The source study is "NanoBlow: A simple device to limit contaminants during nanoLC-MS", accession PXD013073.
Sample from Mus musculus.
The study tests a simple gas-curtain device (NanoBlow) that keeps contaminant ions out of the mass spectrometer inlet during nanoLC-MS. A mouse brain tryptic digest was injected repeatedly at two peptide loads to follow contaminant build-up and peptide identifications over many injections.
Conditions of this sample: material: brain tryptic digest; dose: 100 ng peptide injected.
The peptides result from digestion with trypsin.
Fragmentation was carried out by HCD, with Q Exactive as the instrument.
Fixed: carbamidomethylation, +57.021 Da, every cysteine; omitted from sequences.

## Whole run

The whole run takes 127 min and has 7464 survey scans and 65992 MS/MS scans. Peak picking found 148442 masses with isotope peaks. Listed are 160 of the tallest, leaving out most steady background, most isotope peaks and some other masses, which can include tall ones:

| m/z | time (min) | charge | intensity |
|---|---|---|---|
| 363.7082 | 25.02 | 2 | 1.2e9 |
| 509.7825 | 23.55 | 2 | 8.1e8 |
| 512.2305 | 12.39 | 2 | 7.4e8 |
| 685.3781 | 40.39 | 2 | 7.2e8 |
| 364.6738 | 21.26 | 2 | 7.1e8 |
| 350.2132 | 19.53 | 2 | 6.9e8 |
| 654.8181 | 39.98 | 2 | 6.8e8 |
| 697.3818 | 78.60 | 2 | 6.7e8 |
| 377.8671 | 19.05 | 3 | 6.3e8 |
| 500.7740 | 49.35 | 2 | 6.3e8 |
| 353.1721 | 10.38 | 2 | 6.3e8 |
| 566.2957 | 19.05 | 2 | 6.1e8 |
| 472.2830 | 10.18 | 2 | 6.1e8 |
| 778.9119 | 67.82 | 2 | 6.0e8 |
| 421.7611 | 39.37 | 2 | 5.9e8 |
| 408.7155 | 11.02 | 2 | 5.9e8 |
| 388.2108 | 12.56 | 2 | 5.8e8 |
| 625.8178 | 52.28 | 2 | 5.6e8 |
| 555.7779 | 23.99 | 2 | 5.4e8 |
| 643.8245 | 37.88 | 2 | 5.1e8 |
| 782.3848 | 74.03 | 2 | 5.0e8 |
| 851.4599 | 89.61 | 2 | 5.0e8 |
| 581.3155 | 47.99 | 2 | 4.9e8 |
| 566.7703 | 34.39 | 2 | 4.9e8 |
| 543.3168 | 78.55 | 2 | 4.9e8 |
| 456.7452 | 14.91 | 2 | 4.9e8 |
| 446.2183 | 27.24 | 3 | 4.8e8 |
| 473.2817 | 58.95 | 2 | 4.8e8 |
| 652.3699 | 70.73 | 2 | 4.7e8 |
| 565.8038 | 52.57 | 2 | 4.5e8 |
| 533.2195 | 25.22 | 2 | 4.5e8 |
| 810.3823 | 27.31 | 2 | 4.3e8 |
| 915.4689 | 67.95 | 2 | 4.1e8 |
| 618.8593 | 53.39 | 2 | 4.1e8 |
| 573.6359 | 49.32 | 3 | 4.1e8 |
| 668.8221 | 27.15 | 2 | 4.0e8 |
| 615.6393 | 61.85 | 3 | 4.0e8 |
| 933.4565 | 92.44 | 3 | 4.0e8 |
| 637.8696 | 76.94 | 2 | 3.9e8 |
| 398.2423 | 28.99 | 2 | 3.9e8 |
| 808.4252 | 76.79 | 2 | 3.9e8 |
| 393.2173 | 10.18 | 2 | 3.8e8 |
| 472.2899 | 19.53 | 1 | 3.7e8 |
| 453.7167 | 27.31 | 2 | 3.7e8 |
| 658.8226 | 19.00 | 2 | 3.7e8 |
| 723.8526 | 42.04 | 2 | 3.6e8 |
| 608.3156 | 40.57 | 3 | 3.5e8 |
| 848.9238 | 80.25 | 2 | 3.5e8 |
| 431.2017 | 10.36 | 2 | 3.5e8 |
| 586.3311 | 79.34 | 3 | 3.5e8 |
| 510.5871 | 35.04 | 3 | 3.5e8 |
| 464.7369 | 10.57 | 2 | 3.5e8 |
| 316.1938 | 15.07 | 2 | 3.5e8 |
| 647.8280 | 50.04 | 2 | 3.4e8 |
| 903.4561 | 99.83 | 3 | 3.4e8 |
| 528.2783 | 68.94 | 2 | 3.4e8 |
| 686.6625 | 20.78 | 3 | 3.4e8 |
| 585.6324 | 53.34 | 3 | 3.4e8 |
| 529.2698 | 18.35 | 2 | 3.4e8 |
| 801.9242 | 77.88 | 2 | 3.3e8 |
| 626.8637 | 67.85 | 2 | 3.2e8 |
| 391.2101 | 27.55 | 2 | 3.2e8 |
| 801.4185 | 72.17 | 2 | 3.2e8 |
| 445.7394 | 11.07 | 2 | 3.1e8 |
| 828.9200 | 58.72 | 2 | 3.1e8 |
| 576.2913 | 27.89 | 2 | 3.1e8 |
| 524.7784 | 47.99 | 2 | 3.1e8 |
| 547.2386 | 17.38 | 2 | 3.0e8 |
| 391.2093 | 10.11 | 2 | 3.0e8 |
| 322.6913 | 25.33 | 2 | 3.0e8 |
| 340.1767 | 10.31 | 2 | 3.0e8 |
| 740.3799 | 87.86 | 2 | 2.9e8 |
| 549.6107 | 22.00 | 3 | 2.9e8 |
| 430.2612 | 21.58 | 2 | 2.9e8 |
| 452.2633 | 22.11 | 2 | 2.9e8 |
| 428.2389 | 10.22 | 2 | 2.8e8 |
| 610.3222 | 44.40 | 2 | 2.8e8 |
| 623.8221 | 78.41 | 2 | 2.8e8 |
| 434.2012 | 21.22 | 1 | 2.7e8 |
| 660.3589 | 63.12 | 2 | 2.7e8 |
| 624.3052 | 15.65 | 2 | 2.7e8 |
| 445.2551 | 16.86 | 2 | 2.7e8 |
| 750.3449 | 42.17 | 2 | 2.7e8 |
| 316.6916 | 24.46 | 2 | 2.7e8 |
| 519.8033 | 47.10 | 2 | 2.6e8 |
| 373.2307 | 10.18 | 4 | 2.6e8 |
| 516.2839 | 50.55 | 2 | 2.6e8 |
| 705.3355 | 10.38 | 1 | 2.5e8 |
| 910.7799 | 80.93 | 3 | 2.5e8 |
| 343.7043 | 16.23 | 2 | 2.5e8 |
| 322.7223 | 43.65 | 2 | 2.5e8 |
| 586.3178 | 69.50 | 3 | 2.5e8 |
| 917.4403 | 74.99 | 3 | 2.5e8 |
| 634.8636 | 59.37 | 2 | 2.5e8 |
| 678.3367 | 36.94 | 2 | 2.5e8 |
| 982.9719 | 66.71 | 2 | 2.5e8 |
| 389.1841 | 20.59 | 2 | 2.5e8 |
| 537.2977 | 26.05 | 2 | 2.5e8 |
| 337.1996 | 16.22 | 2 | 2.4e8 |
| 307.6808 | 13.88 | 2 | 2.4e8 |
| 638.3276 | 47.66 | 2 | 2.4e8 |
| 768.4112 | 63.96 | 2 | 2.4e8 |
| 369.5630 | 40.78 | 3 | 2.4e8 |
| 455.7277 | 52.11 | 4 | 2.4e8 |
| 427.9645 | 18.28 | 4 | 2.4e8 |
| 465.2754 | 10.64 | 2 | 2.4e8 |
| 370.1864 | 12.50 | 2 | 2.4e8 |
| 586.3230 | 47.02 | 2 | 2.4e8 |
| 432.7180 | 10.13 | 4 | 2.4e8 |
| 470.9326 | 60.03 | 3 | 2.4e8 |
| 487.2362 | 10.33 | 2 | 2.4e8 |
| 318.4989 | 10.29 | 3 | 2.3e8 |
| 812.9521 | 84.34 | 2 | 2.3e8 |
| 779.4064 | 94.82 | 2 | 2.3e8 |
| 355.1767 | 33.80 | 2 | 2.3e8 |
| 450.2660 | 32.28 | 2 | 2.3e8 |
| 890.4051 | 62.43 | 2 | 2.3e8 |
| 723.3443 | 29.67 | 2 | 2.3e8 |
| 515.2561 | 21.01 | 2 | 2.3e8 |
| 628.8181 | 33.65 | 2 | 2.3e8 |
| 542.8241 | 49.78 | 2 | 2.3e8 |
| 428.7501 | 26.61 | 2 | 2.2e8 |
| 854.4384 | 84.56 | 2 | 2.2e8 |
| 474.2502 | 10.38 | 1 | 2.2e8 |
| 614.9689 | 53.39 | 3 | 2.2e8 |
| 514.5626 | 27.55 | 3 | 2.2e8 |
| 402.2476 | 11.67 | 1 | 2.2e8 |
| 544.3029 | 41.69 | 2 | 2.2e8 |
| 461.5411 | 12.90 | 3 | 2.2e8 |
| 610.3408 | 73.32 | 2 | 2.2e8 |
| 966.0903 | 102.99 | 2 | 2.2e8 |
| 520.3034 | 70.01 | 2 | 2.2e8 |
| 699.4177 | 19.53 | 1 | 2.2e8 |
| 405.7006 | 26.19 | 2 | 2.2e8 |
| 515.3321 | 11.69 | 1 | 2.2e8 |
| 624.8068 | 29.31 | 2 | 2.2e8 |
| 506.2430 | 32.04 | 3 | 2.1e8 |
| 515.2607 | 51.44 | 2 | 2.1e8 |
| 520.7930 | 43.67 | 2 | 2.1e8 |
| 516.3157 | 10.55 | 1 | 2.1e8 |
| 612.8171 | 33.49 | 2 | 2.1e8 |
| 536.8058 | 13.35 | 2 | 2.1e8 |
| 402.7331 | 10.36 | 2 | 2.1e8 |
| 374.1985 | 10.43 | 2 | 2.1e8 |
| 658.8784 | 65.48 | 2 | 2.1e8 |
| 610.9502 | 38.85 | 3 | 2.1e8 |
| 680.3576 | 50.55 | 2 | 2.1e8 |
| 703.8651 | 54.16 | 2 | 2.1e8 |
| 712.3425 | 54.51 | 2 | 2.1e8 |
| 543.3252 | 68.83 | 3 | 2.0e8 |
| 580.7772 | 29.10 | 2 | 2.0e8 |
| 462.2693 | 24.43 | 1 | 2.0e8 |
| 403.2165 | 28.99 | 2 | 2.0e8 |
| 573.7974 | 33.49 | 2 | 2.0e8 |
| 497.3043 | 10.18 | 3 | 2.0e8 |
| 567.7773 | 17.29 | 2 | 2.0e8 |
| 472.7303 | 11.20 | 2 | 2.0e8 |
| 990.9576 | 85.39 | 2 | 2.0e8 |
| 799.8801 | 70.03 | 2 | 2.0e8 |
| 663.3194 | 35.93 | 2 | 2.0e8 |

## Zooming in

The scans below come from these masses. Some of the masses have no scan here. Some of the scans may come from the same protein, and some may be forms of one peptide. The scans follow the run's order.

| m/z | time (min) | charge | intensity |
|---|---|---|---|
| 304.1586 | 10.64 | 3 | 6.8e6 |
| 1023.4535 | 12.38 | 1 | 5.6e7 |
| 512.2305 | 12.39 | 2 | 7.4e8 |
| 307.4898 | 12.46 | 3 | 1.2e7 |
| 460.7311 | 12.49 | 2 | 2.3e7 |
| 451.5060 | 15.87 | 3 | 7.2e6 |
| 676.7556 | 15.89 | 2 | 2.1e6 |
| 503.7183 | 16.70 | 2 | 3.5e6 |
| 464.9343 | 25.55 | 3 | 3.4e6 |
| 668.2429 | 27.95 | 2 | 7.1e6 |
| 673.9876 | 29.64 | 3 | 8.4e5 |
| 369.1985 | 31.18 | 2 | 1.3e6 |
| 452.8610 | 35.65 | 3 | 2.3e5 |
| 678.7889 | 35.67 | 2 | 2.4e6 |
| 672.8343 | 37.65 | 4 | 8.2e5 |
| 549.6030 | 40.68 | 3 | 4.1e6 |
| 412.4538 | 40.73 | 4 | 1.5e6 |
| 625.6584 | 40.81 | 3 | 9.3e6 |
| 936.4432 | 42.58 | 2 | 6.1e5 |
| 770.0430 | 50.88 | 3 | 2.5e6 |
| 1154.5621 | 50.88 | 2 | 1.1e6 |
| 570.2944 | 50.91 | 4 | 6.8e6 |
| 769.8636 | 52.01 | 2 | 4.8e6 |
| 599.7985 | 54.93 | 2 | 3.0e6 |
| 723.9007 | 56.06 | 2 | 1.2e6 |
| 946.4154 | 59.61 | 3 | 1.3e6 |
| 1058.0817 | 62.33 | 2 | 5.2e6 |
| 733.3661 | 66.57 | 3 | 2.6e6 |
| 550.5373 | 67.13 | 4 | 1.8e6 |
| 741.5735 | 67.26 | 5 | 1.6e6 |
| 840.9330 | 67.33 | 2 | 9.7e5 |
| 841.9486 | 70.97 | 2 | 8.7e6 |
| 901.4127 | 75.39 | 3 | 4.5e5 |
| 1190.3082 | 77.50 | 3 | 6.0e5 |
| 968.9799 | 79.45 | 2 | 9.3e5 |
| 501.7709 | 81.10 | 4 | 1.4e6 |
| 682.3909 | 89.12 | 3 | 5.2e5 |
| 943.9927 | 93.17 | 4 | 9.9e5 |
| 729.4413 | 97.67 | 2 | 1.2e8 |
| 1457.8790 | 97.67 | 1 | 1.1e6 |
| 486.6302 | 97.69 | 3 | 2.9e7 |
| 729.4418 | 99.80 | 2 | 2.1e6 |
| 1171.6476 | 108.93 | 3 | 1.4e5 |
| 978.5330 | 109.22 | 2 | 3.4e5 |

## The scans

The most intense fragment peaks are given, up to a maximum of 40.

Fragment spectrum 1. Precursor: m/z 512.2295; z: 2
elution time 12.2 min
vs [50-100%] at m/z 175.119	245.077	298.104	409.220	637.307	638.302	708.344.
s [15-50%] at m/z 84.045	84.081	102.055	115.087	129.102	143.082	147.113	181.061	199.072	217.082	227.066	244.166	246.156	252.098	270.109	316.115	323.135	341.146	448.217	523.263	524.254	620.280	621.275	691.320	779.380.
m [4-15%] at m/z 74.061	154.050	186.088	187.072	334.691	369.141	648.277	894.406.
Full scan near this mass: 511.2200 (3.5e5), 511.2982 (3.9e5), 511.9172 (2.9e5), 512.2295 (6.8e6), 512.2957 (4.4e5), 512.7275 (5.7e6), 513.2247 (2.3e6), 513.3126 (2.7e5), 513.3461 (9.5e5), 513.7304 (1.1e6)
Candidates, best first:
  EDAANNYAR 99%
From: Tubulin alpha-1A chain (Tuba1a, P68369) (or a close relative)
Fragment matches: imm E-H2O at 84.045, a1+ at 102.055, AA-CO internal at 115.087, AA internal at 143.082, y1+ at 175.119, AN internal at 186.088, DA internal at 187.072, a2+ at 217.082, b2-H2O+ at 227.066, b2+ at 245.077, y2+ at 246.156, b3-H2O+ at 298.104, b3+ at 316.115, b4-H2O+ at 369.141, y3+ at 409.220, y4+ at 523.263, y5-NH3+ at 620.280, y5+ at 637.307, y6-NH3+ at 691.320, y6+ at 708.344, y7+ at 779.380, y8+ at 894.406

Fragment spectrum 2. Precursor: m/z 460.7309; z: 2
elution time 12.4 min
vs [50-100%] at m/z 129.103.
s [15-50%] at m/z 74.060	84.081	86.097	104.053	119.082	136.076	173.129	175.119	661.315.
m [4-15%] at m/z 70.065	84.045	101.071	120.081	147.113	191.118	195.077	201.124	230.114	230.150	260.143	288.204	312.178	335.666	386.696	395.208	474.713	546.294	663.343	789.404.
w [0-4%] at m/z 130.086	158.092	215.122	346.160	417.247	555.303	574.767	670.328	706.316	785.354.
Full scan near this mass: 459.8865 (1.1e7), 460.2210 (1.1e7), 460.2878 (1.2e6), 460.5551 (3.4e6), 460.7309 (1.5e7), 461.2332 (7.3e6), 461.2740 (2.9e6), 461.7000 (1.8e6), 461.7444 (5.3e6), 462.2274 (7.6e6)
Candidates, best first:
  MKDEELR 99%
From: Septin-5 (Septin5, Q9Z2Q6)
Fragment matches: imm E-H2O at 84.045, imm K-NH3 at 84.081, imm L/I at 86.097, imm M at 104.053, y1-NH3+ at 158.092, y1+ at 175.119, b2+ at 260.143, y2+ at 288.204, y6-NH3++ at 386.696, y6++ at 395.208, y3+ at 417.247, y4+ at 546.294, y5+ at 661.315, y6+ at 789.404

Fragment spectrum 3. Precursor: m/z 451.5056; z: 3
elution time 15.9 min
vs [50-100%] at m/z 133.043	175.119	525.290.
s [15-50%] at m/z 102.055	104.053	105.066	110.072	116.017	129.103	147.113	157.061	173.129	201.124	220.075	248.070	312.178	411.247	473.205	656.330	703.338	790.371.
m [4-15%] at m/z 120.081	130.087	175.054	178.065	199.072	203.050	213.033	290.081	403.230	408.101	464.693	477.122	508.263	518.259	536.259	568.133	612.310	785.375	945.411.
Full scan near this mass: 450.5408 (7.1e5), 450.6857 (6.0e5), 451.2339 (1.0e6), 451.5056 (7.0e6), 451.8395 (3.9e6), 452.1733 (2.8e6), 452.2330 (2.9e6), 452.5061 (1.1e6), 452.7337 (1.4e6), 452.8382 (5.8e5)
Candidates, best first:
  CSCCEMNVHR 99%
From: Protein kinase C gamma type (Prkcg, P63318)
Fragment matches: imm E at 102.055, imm M at 104.053, imm H at 110.072, a1+ at 133.043, y1+ at 175.119, a2+ at 220.075, b2+ at 248.070, CE internal at 290.081, y2+ at 312.178, b3+ at 408.101, y3+ at 411.247, y7-NH3++ at 464.693, y7++ at 473.205, y4-NH3+ at 508.263, y4+ at 525.290, b4+ at 568.133, y5+ at 656.330, y6+ at 785.375, y7+ at 945.411
Probably co-isolated: LSGQDVER, charge 2, m/z 452.23; its peaks: b2+ at 201.124, y3+ at 403.230, y4+ at 518.259, y6+ at 703.338, y7+ at 790.371

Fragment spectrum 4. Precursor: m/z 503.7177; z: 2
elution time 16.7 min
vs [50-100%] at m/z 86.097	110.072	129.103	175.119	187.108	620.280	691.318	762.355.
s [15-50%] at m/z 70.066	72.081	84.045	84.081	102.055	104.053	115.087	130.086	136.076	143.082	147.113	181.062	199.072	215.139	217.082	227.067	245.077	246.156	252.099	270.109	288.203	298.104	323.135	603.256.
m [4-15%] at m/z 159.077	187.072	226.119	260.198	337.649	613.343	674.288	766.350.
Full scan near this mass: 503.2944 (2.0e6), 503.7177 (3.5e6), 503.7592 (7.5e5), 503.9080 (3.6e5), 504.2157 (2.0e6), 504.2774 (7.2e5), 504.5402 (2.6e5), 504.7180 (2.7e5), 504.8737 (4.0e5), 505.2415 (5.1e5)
Candidates, best first:
  EDAANN[-17.0265]YAR 35%
  EDAAN[-17.0265]NYAR 35%
From: Tubulin alpha-1A chain (Tuba1a, P68369) (or a close relative), if the peptide is right
Fragment matches, assuming the first: imm E-H2O at 84.045, a1+ at 102.055, AA-CO internal at 115.087, imm Y at 136.076, AA internal at 143.082, DA-CO internal at 159.077, y1+ at 175.119, DA internal at 187.072, a2+ at 217.082, b2-H2O+ at 227.067, b2+ at 245.077, y2+ at 246.156, b3-H2O+ at 298.104, y6-NH3++ at 337.649, y5-NH3+ at 603.256, y5+ at 620.280, y6-NH3+ at 674.288, y6+ at 691.318, y7+ at 762.355

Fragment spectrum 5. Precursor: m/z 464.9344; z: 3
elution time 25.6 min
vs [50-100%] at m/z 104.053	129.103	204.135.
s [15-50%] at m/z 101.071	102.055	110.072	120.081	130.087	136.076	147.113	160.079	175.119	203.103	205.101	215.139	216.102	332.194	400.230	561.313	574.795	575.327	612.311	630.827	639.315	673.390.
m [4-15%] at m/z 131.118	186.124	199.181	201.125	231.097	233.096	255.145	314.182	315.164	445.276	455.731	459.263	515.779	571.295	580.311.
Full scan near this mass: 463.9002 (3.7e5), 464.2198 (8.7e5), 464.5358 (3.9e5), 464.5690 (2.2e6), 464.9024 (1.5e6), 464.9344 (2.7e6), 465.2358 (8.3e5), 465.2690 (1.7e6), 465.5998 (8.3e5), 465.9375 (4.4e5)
Candidates, best first:
  RRPQIGGELGGPR 60%
From: Sodium/calcium exchanger 2 (Slc8a2, Q8K596), if the peptide is right
Fragment matches: imm Q at 101.071, imm E at 102.055, y1+ at 175.119, y2-NH3+ at 255.145, precursor-NH3+++ at 459.263, b11++ at 561.313

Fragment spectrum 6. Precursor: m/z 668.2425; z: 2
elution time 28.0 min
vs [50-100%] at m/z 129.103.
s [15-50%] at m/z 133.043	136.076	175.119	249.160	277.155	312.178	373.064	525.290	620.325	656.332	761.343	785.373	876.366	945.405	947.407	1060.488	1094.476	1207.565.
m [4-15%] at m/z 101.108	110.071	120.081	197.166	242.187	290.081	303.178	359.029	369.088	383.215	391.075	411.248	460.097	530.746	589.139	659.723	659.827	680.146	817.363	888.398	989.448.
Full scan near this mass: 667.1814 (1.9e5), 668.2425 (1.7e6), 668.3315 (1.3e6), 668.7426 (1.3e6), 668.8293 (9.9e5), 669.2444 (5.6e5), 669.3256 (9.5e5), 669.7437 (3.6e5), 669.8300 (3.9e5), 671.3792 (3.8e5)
Candidates, best first: unassigned

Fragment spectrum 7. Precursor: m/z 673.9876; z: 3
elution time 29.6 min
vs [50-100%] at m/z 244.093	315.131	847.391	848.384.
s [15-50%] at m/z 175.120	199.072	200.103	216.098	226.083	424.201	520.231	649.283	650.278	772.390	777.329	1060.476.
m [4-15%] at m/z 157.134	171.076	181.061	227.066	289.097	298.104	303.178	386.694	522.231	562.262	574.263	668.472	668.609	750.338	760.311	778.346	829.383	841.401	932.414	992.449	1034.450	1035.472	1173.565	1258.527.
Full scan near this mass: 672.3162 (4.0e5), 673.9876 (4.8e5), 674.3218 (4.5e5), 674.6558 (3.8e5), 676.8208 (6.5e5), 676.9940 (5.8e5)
Candidates, best first:
  KAEAATEACQLPTSSGDAGR 90%
From: DCN1-like protein 3 (Dcun1d3, Q8K0V2)
Fragment matches: y1+ at 175.120, GDA internal at 244.093, y3+ at 303.178, b8++ at 386.694, y9++ at 424.201, b10-NH3++ at 522.231, y6+ at 562.262, y7+ at 649.283, y8+ at 750.338, b8+ at 772.390, y9-H2O+ at 829.383, y9+ at 847.391, b9+ at 932.414, b10+ at 1060.476, b11+ at 1173.565

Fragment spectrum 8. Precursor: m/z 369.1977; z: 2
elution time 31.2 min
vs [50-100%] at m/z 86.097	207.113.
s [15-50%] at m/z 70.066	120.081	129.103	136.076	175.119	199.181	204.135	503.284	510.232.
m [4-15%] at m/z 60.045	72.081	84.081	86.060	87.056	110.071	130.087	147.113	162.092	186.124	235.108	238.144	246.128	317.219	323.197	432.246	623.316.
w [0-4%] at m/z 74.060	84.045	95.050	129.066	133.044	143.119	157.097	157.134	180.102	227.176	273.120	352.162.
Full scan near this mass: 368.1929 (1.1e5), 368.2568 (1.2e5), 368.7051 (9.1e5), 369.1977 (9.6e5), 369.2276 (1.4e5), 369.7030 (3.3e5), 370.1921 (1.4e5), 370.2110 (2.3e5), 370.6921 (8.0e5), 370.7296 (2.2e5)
Candidates, best first:
  SFADIGK 98%
From: Sodium-driven chloride bicarbonate exchanger (Slc4a10, Q5DTL9) (or a close relative)
Fragment matches: a1+ at 60.045, imm K-NH3 at 84.081, imm L/I at 86.097, imm F at 120.081, y1-H2O+ at 129.103, y1-NH3+ at 130.087, y1+ at 147.113, y2-H2O+ at 186.124, y2+ at 204.135, a2+ at 207.113, b2+ at 235.108, y3+ at 317.219, y4+ at 432.246, y5+ at 503.284

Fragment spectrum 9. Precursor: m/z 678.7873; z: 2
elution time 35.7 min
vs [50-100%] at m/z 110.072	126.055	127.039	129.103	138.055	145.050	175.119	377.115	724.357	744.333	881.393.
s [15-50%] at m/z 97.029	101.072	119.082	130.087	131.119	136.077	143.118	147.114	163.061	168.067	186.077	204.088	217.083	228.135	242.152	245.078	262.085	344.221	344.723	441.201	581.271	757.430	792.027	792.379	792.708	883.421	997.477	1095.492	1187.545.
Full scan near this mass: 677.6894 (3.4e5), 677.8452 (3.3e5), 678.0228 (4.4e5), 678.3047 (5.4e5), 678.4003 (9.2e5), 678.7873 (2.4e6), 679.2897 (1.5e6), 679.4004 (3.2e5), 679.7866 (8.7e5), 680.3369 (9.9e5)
Candidates, best first:
  TCDVHYENYR 99%
From: Septin-5 (Septin5, Q9Z2Q6)
Fragment matches: imm H at 110.072, imm Y at 136.077, y1+ at 175.119, b2+ at 262.085, b3+ at 377.115, y6++ at 441.201, y4+ at 581.271, y5+ at 744.333, y6+ at 881.393, y8+ at 1095.492

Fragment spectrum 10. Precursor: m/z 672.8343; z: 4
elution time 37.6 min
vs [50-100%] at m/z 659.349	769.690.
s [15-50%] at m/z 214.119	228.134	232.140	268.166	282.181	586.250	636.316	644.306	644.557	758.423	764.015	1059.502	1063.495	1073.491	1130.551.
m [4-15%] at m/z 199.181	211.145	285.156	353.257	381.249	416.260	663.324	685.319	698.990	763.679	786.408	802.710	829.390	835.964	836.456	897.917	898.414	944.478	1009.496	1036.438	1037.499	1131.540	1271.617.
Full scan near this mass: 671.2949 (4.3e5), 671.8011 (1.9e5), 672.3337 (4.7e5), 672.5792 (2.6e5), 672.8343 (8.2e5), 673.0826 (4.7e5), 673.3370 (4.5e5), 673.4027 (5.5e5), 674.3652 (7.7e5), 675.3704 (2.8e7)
Candidates, best first:
  IPAVPN[+0.9840]GTAAHGEAEPHGGHSGPELQR via the M+1 peak 70%
  IPAVPNGTAAHGEAEPHGGHSGPELQR via the M+2 peak 20%
From: Sodium-driven chloride bicarbonate exchanger (Slc4a10, Q5DTL9)
Fragment matches, assuming the first: b2+ at 211.145, PAV internal at 268.166, b3+ at 282.181, a4+ at 353.257, b4+ at 381.249, y3+ at 416.260, y12++ at 636.316, y26++++ at 644.306, y26++++ M+1 at 644.557, y21+++ at 698.990, y23+++ at 769.690, y7+ at 786.408, y24+++ at 802.710, y16++ at 829.390, y17++ at 897.917, y17++ M+1 at 898.414, y10+ at 1037.499, b23-NH3++ at 1063.495, y12+ at 1271.617

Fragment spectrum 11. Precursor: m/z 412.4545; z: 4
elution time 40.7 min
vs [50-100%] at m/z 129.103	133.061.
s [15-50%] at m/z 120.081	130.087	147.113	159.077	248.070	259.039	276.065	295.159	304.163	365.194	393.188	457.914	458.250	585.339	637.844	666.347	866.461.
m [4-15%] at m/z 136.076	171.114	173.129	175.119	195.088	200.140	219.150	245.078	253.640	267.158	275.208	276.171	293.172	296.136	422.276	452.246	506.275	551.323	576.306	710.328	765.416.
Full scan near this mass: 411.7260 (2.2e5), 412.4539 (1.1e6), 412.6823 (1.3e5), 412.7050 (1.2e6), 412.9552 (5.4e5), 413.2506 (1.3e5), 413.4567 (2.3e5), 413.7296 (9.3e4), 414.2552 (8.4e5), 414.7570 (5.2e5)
Candidates, best first:
  DCPTGHLTVDEFKK 99%
From: Hippocalcin-like protein 1 (Hpcal1, P62748)
Fragment matches: imm F at 120.081, y1-H2O+ at 129.103, y1-NH3+ at 130.087, y1+ at 147.113, a2+ at 248.070, y4-H2O++ at 267.158, y2+ at 275.208, b2+ at 276.065, TGH internal at 296.136, PTGH internal at 393.188, y3+ at 422.276, y12+++ at 457.914, y12+++ M+1 at 458.250, PTGHL internal at 506.275, y4+ at 551.323, y11++ at 637.844, y5+ at 666.347, y6+ at 765.416, y7+ at 866.461

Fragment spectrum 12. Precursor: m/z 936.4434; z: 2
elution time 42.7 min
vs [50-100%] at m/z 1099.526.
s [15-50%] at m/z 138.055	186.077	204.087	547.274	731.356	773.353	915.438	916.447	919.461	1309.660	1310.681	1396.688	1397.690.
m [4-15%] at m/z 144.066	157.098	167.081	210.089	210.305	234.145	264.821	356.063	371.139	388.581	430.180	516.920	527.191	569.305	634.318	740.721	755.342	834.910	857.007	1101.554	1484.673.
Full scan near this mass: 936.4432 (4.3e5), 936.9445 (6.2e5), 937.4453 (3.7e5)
Candidates, best first:
  M[+15.9949]GPSSSPIPSPSPSPTDSK 90%
From: Protein kinase C gamma type (Prkcg, P63318)
Fragment matches: y2+ at 234.145, b4-H2O+ at 371.139, y5+ at 547.274, y7+ at 731.356, b8-H2O+ at 755.342, b8+ at 773.353, y9+ at 915.438, y9+ M+1 at 916.447, y11+ at 1099.526, y13+ at 1309.660, y14+ at 1396.688, y14+ M+1 at 1397.690

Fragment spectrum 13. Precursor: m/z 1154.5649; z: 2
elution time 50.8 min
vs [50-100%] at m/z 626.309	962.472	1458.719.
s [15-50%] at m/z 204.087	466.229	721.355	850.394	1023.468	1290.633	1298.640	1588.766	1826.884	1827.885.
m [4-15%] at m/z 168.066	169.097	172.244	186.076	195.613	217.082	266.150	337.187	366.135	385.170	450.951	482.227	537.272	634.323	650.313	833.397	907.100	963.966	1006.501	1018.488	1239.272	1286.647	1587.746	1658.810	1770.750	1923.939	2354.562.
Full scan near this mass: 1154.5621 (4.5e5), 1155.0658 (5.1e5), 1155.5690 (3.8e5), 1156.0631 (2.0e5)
Candidates, best first:
  APESPPAAEPAPAVGPAGDPCPPR 90%
From: Polymerase (RNA) II (DNA directed) polypeptide M (Polr2m, A0A3B2WBC6)
Fragment matches: b2+ at 169.097, ES internal at 217.082, PPA internal at 266.150, PPAA internal at 337.187, b4+ at 385.170, PPAAE internal at 466.229, b5+ at 482.227, y5+ at 626.309, b7+ at 650.313, b8+ at 721.355, b9+ at 850.394, y20++ at 962.472, b11+ at 1018.488, y10+ at 1023.468, y13+ at 1290.633, y15+ at 1458.719, y16+ at 1587.746, y17+ at 1658.810, y19+ at 1826.884, y19+ M+1 at 1827.885, y20+ at 1923.939

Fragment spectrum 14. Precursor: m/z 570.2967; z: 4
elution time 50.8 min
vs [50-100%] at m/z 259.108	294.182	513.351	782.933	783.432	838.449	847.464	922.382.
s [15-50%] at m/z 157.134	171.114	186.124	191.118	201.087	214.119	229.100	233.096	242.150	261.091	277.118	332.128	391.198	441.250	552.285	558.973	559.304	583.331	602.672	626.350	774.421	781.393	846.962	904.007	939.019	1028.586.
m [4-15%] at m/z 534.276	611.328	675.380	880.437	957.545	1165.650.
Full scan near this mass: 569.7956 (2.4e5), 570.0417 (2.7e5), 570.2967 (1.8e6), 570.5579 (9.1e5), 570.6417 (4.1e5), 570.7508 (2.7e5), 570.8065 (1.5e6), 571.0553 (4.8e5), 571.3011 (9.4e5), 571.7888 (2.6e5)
Candidates, best first: no confident match

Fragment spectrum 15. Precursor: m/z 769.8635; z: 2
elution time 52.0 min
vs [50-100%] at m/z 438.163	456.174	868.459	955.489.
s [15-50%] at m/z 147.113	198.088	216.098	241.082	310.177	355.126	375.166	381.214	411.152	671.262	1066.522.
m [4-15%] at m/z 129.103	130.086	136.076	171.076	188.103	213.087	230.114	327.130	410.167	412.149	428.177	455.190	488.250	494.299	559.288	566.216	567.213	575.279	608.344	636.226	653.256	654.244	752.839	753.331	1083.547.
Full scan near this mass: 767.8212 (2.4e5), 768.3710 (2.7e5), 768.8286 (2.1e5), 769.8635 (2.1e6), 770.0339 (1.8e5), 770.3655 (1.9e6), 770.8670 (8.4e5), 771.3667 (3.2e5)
Candidates, best first:
  [-17.0265]-QENTQSPYNLAYK 99%
From: Renin receptor (Atp6ap2, Q9CYN9)
Fragment matches: y1-H2O+ at 129.103, y1-NH3+ at 130.086, imm Y at 136.076, y1+ at 147.113, NT-CO internal at 188.103, NT-H2O internal at 198.088, a2+ at 213.087, NT internal at 216.098, TQ internal at 230.114, b2+ at 241.082, y2+ at 310.177, a3+ at 327.130, b3+ at 355.126, PYN internal at 375.166, y3+ at 381.214, a4+ at 428.177, b4-H2O+ at 438.163, b4+ at 456.174, PYNL internal at 488.250, y4+ at 494.299, PYNLA internal at 559.288, b5-H2O+ at 566.216, y5+ at 608.344, b6-H2O+ at 653.256, b6-NH3+ at 654.244, b6+ at 671.262, y7+ at 868.459, y8+ at 955.489, y9-NH3+ at 1066.522, y9+ at 1083.547

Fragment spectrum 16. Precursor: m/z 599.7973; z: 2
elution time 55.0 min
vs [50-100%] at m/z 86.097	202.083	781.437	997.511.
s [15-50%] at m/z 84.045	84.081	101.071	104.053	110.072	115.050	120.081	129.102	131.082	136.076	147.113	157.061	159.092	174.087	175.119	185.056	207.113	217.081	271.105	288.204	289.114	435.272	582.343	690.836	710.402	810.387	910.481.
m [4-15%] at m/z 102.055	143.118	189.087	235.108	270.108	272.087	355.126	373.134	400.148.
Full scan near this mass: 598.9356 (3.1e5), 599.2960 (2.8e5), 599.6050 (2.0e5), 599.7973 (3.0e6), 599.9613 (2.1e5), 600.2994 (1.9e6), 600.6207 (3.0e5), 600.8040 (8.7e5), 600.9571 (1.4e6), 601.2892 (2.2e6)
Candidates, best first:
  SNSEAQFFLR 99%
From: Contactin-associated protein 1 (Cntnap1, O54991)
Fragment matches: imm E-H2O at 84.045, imm L/I at 86.097, imm Q at 101.071, imm E at 102.055, imm F at 120.081, a2+ at 174.087, y1+ at 175.119, b2-NH3+ at 185.056, SE-CO internal at 189.087, b2+ at 202.083, SE internal at 217.081, b3-H2O+ at 271.105, b3-NH3+ at 272.087, y2+ at 288.204, b3+ at 289.114, b4-H2O+ at 400.148, y3+ at 435.272, y4+ at 582.343, y5+ at 710.402, y6+ at 781.437, y7+ at 910.481, y8+ at 997.511

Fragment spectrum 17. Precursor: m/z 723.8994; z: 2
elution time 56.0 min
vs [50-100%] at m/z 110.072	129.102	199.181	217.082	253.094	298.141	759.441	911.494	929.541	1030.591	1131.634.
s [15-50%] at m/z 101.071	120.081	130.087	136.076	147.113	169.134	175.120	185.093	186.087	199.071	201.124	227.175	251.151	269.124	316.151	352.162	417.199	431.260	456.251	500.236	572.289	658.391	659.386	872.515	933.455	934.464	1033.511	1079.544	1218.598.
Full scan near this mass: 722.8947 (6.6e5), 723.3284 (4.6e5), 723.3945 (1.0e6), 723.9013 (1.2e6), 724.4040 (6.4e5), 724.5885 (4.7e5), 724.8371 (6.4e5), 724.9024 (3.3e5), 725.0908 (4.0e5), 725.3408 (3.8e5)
Candidates, best first:
  DTVTTGLTGAVNVAK 99%
From: Perilipin-4 (Plin4, O88492)
Fragment matches: y1-H2O+ at 129.102, y1-NH3+ at 130.087, y1+ at 147.113, b2-H2O+ at 199.071, y2-NH3+ at 201.124, b2+ at 217.082, b3-H2O+ at 298.141, b3+ at 316.151, b4+ at 417.199, y4+ at 431.260, b5-H2O+ at 500.236, y7+ at 658.391, y8+ at 759.441, y9+ at 872.515, y10+ at 929.541, y11+ at 1030.591, y12+ at 1131.634

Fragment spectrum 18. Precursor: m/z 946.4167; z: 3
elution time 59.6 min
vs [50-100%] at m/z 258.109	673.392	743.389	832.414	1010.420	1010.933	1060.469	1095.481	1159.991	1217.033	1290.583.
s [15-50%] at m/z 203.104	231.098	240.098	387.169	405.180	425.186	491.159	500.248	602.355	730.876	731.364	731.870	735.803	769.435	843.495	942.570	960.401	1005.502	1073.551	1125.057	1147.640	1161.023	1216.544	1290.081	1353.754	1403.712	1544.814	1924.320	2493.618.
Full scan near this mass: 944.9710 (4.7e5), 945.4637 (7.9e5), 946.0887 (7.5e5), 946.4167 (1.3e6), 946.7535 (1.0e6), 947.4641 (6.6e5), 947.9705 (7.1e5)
Candidates, best first: no peptide assigned

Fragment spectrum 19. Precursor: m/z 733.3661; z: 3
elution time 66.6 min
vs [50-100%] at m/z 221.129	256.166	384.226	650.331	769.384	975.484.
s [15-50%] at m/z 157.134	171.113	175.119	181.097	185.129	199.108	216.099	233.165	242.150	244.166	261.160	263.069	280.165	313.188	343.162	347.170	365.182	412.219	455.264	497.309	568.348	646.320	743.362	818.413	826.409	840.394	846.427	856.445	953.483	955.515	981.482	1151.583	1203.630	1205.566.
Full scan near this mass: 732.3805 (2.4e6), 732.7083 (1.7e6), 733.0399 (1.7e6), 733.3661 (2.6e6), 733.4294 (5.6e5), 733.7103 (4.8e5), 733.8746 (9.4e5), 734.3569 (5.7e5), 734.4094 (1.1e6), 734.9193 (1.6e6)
Candidates, best first:
  TFPTVN[+0.9840]PTTGEVIGHVAEGDR 20%
  TFPTVNPTTGEVIGHVAEGDR via the M+1 peak 20%
From: Aldehyde dehydrogenase X, mitochondrial (Aldh1b1, Q9CZS1), if the peptide is right
Fragment matches, assuming the first: y1+ at 175.119, a2+ at 221.129, y3+ at 347.170, y6+ at 646.320, y15++ at 769.384, b16++ at 826.409, y8+ at 840.394, y9+ at 953.483, y19++ at 975.484

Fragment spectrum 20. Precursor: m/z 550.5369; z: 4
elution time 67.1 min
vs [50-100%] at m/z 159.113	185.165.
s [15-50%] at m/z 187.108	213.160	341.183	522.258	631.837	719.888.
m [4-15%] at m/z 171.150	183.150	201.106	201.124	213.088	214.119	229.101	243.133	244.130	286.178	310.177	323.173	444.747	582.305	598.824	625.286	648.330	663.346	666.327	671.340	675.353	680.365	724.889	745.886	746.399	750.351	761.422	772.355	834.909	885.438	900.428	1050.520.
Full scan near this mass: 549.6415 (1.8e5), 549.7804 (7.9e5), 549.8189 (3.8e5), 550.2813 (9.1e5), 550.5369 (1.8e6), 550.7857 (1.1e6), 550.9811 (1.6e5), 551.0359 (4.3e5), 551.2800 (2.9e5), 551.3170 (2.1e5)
Candidates, best first: not identified

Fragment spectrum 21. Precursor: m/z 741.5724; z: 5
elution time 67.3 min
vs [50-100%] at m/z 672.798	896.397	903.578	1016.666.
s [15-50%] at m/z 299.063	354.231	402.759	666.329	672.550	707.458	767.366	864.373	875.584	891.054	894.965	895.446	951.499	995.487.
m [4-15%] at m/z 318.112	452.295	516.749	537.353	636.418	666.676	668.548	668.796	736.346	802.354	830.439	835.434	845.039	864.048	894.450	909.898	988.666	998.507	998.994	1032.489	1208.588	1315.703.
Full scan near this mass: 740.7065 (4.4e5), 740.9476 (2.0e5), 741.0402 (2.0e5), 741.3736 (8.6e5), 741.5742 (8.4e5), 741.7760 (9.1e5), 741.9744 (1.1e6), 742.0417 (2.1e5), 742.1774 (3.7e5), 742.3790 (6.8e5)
Candidates, best first:
  RPGIIVAPVLPGAYQQSHSQGYGYMHQTSVSSMR via the M+1 peak 65%
  RPGIIVAPVLPGAYQ[+0.9840]QSHSQGYGYMHQTSVSSMR 10%
  RPGIIVAPVLPGAYQQ[+0.9840]SHSQGYGYMHQTSVSSMR 10%
From: LIM zinc-binding domain-containing Nebulette (Nebl, Q9DC07)
Fragment matches, assuming the first: b7++ at 354.231, b8++ at 402.759, b9++ at 452.295, y9++ at 516.749, b5+ at 537.353, b6+ at 636.418, y6+ at 666.329, b7+ at 707.458, y7+ at 767.366, y14++ at 802.354, y22+++ at 845.039, y23+++ at 864.048, a9+ at 875.584, y24+++ at 896.397, b9+ at 903.578, y16++ at 909.898, a10+ at 988.666, b10+ at 1016.666, y9+ at 1032.489

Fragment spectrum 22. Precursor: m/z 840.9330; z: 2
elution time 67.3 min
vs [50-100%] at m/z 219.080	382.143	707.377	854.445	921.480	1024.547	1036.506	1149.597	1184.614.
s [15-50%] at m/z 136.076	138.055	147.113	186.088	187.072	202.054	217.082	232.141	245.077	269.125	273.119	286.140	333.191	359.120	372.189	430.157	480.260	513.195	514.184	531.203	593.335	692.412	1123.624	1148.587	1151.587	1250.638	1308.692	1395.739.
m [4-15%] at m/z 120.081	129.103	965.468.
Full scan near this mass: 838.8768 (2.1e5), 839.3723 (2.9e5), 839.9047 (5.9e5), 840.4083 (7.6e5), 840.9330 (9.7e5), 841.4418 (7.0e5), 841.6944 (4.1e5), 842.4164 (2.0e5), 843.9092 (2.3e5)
Candidates, best first:
  GEVSGQVGLFPSNYVK 99%
From: Intersectin-1 (Itsn1, Q9Z0R4)
Fragment matches: imm F at 120.081, y1-H2O+ at 129.103, imm Y at 136.076, y1+ at 147.113, b2+ at 187.072, SGQ internal at 273.119, b3+ at 286.140, VSGQ internal at 372.189, y6+ at 707.377, y7+ at 854.445, y9+ at 1024.547, y10+ at 1123.624, y12+ at 1308.692, y13+ at 1395.739

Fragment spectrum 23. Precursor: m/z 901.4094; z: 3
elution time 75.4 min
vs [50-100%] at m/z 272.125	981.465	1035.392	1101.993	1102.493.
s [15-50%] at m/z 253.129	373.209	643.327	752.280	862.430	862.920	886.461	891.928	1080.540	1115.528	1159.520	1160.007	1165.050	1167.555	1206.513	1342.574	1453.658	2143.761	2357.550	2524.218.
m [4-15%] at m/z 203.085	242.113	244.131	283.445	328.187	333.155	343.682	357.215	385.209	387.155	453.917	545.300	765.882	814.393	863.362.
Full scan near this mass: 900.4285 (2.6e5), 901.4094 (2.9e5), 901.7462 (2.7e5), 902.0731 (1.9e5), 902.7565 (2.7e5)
Candidates, best first:
  GDVIDPYVCVEIHGIPADCCEQR 90%
From: Inactive phospholipase C-like protein 1 (Plcl1, Q3USB7)
Fragment matches: a3+ at 244.131, b3+ at 272.125, DVI internal at 328.187, a4+ at 357.215, b4+ at 385.209, y5+ at 752.280, y8+ at 1035.392, y18++ at 1101.993, y18++ M+1 at 1102.493, y19++ at 1159.520, y11+ at 1342.574

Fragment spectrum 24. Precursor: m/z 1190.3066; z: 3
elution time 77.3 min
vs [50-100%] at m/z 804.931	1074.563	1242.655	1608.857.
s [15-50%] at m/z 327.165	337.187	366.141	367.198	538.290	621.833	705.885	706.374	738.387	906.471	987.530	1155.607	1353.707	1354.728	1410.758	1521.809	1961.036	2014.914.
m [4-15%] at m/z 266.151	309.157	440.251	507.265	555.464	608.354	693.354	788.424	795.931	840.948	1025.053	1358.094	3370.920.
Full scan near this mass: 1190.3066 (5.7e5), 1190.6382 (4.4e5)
Candidates, best first:
  APLPPSGPAQAPAPTPAPTQLPTPAPAPAPAPASGPGPR 90%
From: Contactin-associated protein 1 (Cntnap1, O54991)
Fragment matches: PAP internal at 266.151, GPGP internal at 309.157, PTQ internal at 327.165, APAP internal at 337.187, PAPT internal at 367.198, PTQL internal at 440.251, y14++ at 621.833, y16++ at 705.885, y8+ at 738.387, b9+ at 788.424, y18-H2O++ at 795.931, y18++ at 804.931, y10+ at 906.471, b11+ at 987.530, y12+ at 1074.563, b13+ at 1155.607, y14+ at 1242.655, b15+ at 1353.707, y16+ at 1410.758, b17+ at 1521.809, y18+ at 1608.857, b21+ at 1961.036

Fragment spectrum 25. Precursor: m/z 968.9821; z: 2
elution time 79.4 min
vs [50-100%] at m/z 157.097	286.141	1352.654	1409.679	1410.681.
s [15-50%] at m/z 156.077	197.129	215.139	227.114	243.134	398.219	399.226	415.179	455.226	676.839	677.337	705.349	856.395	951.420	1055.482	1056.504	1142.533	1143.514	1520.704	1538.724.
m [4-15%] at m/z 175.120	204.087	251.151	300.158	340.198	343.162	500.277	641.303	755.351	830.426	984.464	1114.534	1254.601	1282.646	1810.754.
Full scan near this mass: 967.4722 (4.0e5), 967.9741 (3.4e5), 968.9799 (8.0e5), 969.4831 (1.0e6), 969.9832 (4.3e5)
Candidates, best first:
  GVEIEGPLSAQTNWDIAH 99%
From: Proteasome subunit beta type-4 (Psmb4, P99026)
Fragment matches: y1+ at 156.077, b2+ at 157.097, EI-CO internal at 215.139, y2+ at 227.114, EI internal at 243.134, b3+ at 286.141, IEG internal at 300.158, y3+ at 340.198, b4+ at 399.226, y4+ at 455.226, y5+ at 641.303, y12++ at 676.839, y12++ M+1 at 677.337, y13++ at 705.349, y6+ at 755.351, y7+ at 856.395, y8+ at 984.464, y9+ at 1055.482, y10+ at 1142.533, y12+ at 1352.654, y13+ at 1409.679, y13+ M+1 at 1410.681, y14-H2O+ at 1520.704, y14+ at 1538.724

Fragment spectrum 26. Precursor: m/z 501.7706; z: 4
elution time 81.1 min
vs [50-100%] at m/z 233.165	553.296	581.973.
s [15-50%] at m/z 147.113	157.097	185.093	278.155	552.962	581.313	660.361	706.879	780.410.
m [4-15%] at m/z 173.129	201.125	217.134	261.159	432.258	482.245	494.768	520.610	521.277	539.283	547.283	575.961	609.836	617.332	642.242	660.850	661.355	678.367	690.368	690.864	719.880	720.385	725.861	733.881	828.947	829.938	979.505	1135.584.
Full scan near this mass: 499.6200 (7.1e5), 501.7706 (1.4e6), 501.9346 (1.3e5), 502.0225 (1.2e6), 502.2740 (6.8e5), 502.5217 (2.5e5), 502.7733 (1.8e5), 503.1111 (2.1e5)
Candidates, best first:
  FISPFGHGLRPVDVGFMK 99%
From: Septin-5 (Septin5, Q9Z2Q6)
Fragment matches: y1+ at 147.113, VG internal at 157.097, IS-CO internal at 173.129, SP internal at 185.093, IS internal at 201.125, a2+ at 233.165, b2+ at 261.159, y2+ at 278.155, y4+ at 482.245, y14+++ at 520.610, y15+++ at 552.962, y15+++ M+1 at 553.296, y5+ at 581.313, y16+++ at 581.973, y11++ at 609.836, y12++ at 678.367, y13++ at 706.879, y14++ at 780.410, y15++ at 828.947

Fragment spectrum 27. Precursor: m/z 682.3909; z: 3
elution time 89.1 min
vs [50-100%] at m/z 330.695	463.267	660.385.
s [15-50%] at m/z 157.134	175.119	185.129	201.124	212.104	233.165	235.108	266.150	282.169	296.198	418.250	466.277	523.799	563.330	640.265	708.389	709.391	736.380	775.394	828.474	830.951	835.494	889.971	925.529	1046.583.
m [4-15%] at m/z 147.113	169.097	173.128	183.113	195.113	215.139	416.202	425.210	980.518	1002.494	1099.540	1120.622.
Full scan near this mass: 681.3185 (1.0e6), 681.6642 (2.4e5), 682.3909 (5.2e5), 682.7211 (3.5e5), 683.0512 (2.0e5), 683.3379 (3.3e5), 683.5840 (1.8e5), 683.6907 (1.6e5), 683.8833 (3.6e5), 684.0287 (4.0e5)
Candidates, best first:
  VTLAPPWNGLAPPAPPPPPR 90%
From: Ras/Rap GTPase-activating protein SynGAP (Syngap1, F6SEU4)
Fragment matches: LA-CO internal at 157.134, AP internal at 169.097, a2+ at 173.128, y1+ at 175.119, b2-H2O+ at 183.113, LA internal at 185.129, PP internal at 195.113, b2+ at 201.124, TL internal at 215.139, APP internal at 266.150, y5++ at 282.169, b3-H2O+ at 296.198, y6++ at 330.695, y9++ at 463.267, y4+ at 466.277, y5+ at 563.330, y6+ at 660.385, y8+ at 828.474, y16++ at 830.951, y9+ at 925.529, b11+ at 1120.622

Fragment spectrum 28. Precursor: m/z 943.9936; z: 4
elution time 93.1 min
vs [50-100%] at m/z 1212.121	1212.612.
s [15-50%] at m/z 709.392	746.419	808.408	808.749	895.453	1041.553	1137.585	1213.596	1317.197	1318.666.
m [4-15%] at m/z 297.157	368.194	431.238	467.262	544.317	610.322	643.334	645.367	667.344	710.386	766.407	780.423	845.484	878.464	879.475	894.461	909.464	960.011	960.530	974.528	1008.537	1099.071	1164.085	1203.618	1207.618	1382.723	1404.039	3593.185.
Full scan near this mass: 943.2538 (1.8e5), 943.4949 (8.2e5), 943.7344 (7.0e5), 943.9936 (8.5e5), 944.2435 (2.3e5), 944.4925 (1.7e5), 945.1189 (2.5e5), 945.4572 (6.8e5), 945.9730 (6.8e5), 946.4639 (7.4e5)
Candidates, best first: unknown

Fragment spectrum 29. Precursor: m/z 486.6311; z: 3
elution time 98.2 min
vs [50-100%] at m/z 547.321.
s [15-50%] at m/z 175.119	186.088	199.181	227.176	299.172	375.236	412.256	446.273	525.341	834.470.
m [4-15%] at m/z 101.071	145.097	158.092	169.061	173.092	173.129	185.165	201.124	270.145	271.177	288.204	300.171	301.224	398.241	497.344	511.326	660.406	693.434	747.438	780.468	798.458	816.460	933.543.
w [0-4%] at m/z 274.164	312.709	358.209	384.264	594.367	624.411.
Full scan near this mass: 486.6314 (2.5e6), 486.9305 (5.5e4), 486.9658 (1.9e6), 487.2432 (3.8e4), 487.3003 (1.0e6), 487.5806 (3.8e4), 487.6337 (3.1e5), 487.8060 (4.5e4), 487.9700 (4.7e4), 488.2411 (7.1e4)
Candidates, best first:
  LIGQIVSSITASLR 99%
From: Tubulin alpha-1A chain (Tuba1a, P68369) (or a close relative)
Fragment matches: imm Q at 101.071, TA-CO internal at 145.097, y1-NH3+ at 158.092, TA internal at 173.092, SI-CO internal at 173.129, y1+ at 175.119, GQ internal at 186.088, a2+ at 199.181, SI internal at 201.124, b2+ at 227.176, y2-NH3+ at 271.177, y5++ at 274.164, y2+ at 288.204, IGQ internal at 299.172, y3-NH3+ at 358.209, y3+ at 375.236, a4+ at 384.264, GQIV internal at 398.241, b4+ at 412.256, y4+ at 446.273, a5+ at 497.344, b5+ at 525.341, y5+ at 547.321, b6+ at 624.411, y6+ at 660.406, b7-H2O+ at 693.434, y7+ at 747.438, b8-H2O+ at 780.468, y8-H2O+ at 816.460, y8+ at 834.470, y9+ at 933.543

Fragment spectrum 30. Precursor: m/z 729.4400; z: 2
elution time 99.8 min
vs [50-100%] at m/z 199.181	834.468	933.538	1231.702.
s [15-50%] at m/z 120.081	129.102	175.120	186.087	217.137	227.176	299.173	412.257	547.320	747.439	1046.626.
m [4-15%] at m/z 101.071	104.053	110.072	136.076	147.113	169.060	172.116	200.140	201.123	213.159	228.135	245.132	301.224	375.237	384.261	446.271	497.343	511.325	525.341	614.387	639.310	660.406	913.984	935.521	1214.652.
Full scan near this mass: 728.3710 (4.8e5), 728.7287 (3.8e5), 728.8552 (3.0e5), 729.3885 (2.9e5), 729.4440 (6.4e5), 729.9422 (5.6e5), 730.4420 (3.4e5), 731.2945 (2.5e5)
The same neutral mass as scan 29, at another charge, but 2 min later. The peaks in common include that scan's y1+, y3+, y4+, y5+, y6+, y7+, y8+ and y9+.
Candidates, best first:
  LIGQIVSSITASLR 99%
From: Tubulin alpha-1A chain (Tuba1a, P68369) (or a close relative)
Fragment matches: imm Q at 101.071, y1+ at 175.120, GQ internal at 186.087, a2+ at 199.181, SI internal at 201.123, IV internal at 213.159, b2+ at 227.176, IGQ internal at 299.173, y3+ at 375.237, a4+ at 384.261, b4+ at 412.257, y4+ at 446.271, a5+ at 497.343, b5+ at 525.341, y5+ at 547.320, y6+ at 660.406, y7+ at 747.439, y8+ at 834.468, y9+ at 933.538, y10+ at 1046.626, y12+ at 1231.702

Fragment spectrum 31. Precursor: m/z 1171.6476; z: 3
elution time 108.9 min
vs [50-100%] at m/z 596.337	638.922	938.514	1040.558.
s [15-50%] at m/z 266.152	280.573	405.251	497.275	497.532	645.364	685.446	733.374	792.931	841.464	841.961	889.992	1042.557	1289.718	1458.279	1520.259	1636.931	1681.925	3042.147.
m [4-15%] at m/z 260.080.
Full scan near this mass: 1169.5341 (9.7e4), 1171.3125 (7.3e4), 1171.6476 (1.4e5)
Candidates, best first:
  VNPSVVPPPLPCAPPLPPPPPTPPPLPPASALSDK via the M+2 peak 60%
From: WAS/WASL-interacting protein family member 3 (Wipf3, P0C7L0), if the peptide is right
Fragment matches: APP internal at 266.152, PPPL internal at 405.251, b5+ at 497.275, b6+ at 596.337, y13++ at 645.364, y16++ at 792.931, y17++ at 841.464, y17++ M+1 at 841.961, y18++ at 889.992, y19++ at 938.514, y13+ at 1289.718, y29++ at 1458.279, y17+ at 1681.925

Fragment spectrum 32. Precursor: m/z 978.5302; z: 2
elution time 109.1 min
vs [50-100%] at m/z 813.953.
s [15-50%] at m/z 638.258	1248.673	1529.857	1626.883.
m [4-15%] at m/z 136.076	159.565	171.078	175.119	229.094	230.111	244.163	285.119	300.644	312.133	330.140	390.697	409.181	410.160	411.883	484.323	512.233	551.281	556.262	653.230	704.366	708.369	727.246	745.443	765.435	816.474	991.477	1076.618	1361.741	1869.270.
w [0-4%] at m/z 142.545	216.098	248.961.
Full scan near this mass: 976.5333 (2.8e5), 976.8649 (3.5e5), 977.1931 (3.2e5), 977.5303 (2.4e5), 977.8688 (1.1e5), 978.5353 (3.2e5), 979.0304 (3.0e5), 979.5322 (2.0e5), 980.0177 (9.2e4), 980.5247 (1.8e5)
Candidates, best first:
  GGNTPPALGDLFAGGFPVLR 99%
From: WAS/WASL-interacting protein family member 3 (Wipf3, P0C7L0)
Fragment matches: y1+ at 175.119, NT internal at 216.098, b3+ at 229.094, b4-H2O+ at 312.133, b4+ at 330.140, b5-H2O+ at 409.181, y4+ at 484.323, PPALGD internal at 551.281, b8+ at 708.369, y7+ at 745.443, y15++ at 765.435, y16++ at 813.953, y8+ at 816.474, y10+ at 1076.618, y12+ at 1248.673, y13+ at 1361.741, y15+ at 1529.857, y16+ at 1626.883

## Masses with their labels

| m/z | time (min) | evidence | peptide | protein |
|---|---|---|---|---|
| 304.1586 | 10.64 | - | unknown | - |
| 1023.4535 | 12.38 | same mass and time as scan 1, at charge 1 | EDAANNYAR | Tuba1a (or a close relative) |
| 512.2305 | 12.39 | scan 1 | EDAANNYAR | Tuba1a (or a close relative) |
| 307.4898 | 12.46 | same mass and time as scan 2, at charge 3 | MKDEELR | Septin5 |
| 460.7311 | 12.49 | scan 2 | MKDEELR | Septin5 |
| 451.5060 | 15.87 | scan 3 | CSCCEMNVHR | Prkcg |
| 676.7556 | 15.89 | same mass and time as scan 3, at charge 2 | CSCCEMNVHR | Prkcg |
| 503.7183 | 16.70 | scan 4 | EDAANN[-17.0265]YAR (only a guess) | Tuba1a (or a close relative), if the peptide is right |
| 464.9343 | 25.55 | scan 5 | RRPQIGGELGGPR (uncertain) | Slc8a2, if the peptide is right |
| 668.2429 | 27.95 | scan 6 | unknown | - |
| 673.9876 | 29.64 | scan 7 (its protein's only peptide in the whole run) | KAEAATEACQLPTSSGDAGR | Dcun1d3 (rests on one peptide) |
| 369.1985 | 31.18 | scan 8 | SFADIGK | Slc4a10 (or a close relative) |
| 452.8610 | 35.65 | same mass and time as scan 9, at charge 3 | TCDVHYENYR | Septin5 |
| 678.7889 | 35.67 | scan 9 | TCDVHYENYR | Septin5 |
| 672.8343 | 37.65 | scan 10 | IPAVPN[+0.9840]GTAAHGEAEPHGGHSGPELQR via the M+1 peak (uncertain) | Slc4a10 |
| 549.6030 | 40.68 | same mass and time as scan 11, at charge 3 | DCPTGHLTVDEFKK | Hpcal1 |
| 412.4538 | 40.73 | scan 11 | DCPTGHLTVDEFKK | Hpcal1 |
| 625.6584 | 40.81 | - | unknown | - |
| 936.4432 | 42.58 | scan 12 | M[+15.9949]GPSSSPIPSPSPSPTDSK | Prkcg |
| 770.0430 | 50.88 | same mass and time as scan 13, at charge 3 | APESPPAAEPAPAVGPAGDPCPPR | Polr2m |
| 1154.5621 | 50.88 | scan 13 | APESPPAAEPAPAVGPAGDPCPPR | Polr2m |
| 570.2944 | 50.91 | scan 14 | unknown | - |
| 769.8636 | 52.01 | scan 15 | [-17.0265]-QENTQSPYNLAYK | Atp6ap2 |
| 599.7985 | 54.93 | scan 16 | SNSEAQFFLR | Cntnap1 |
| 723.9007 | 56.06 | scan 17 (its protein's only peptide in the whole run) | DTVTTGLTGAVNVAK | Plin4 (rests on one peptide) |
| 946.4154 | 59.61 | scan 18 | unknown | - |
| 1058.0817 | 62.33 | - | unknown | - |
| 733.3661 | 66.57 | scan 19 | TFPTVN[+0.9840]PTTGEVIGHVAEGDR (only a guess) | Aldh1b1, if the peptide is right |
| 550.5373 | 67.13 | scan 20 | unknown | - |
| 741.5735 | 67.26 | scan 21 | RPGIIVAPVLPGAYQQSHSQGYGYMHQTSVSSMR via the M+1 peak (modification uncertain) | Nebl |
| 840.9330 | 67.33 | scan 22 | GEVSGQVGLFPSNYVK | Itsn1 |
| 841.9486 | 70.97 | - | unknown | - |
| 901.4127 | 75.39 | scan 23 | GDVIDPYVCVEIHGIPADCCEQR | Plcl1 |
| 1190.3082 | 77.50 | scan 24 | APLPPSGPAQAPAPTPAPTQLPTPAPAPAPAPASGPGPR | Cntnap1 |
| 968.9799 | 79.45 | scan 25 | GVEIEGPLSAQTNWDIAH | Psmb4 |
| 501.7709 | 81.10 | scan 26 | FISPFGHGLRPVDVGFMK | Septin5 |
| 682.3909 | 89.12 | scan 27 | VTLAPPWNGLAPPAPPPPPR | Syngap1 |
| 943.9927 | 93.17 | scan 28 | unknown | - |
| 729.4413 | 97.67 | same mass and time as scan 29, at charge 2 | LIGQIVSSITASLR | Tuba1a (or a close relative) |
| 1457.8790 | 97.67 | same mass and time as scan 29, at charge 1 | LIGQIVSSITASLR | Tuba1a (or a close relative) |
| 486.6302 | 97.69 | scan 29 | LIGQIVSSITASLR | Tuba1a (or a close relative) |
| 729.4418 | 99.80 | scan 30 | LIGQIVSSITASLR | Tuba1a (or a close relative) |
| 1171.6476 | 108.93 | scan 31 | VNPSVVPPPLPCAPPLPPPPPTPPPLPPASALSDK via the M+2 peak (uncertain) | Wipf3, if the peptide is right |
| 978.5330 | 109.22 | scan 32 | GGNTPPALGDLFAGGFPVLR | Wipf3 |

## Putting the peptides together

- Scans 1, 29 and 30: 2 peptides of Tubulin alpha-1A chain (Tuba1a, P68369). These scans cover residues 97-105 and 230-243 of its 451 residues. Each could also come from a close relative. Scan 4 may belong here too.
- Scans 2, 9 and 26: 3 peptides of Septin-5 (Septin5, Q9Z2Q6). These scans cover residues 159-176, 299-308 and 347-353 of its 369 residues.
- Scans 3 and 12: 2 peptides of Protein kinase C gamma type (Prkcg, P63318). These scans cover residues 131-140 and 317-335 of its 697 residues.
- Scans 8 and 10: 2 peptides of Sodium-driven chloride bicarbonate exchanger (Slc4a10, Q5DTL9). These scans cover residues 238-244 and 452-478 of its 1118 residues. 1 of the peptides could also come from a close relative.
- Scans 16 and 24: 2 peptides of Contactin-associated protein 1 (Cntnap1, O54991). These scans cover residues 766-775 and 1333-1371 of its 1385 residues.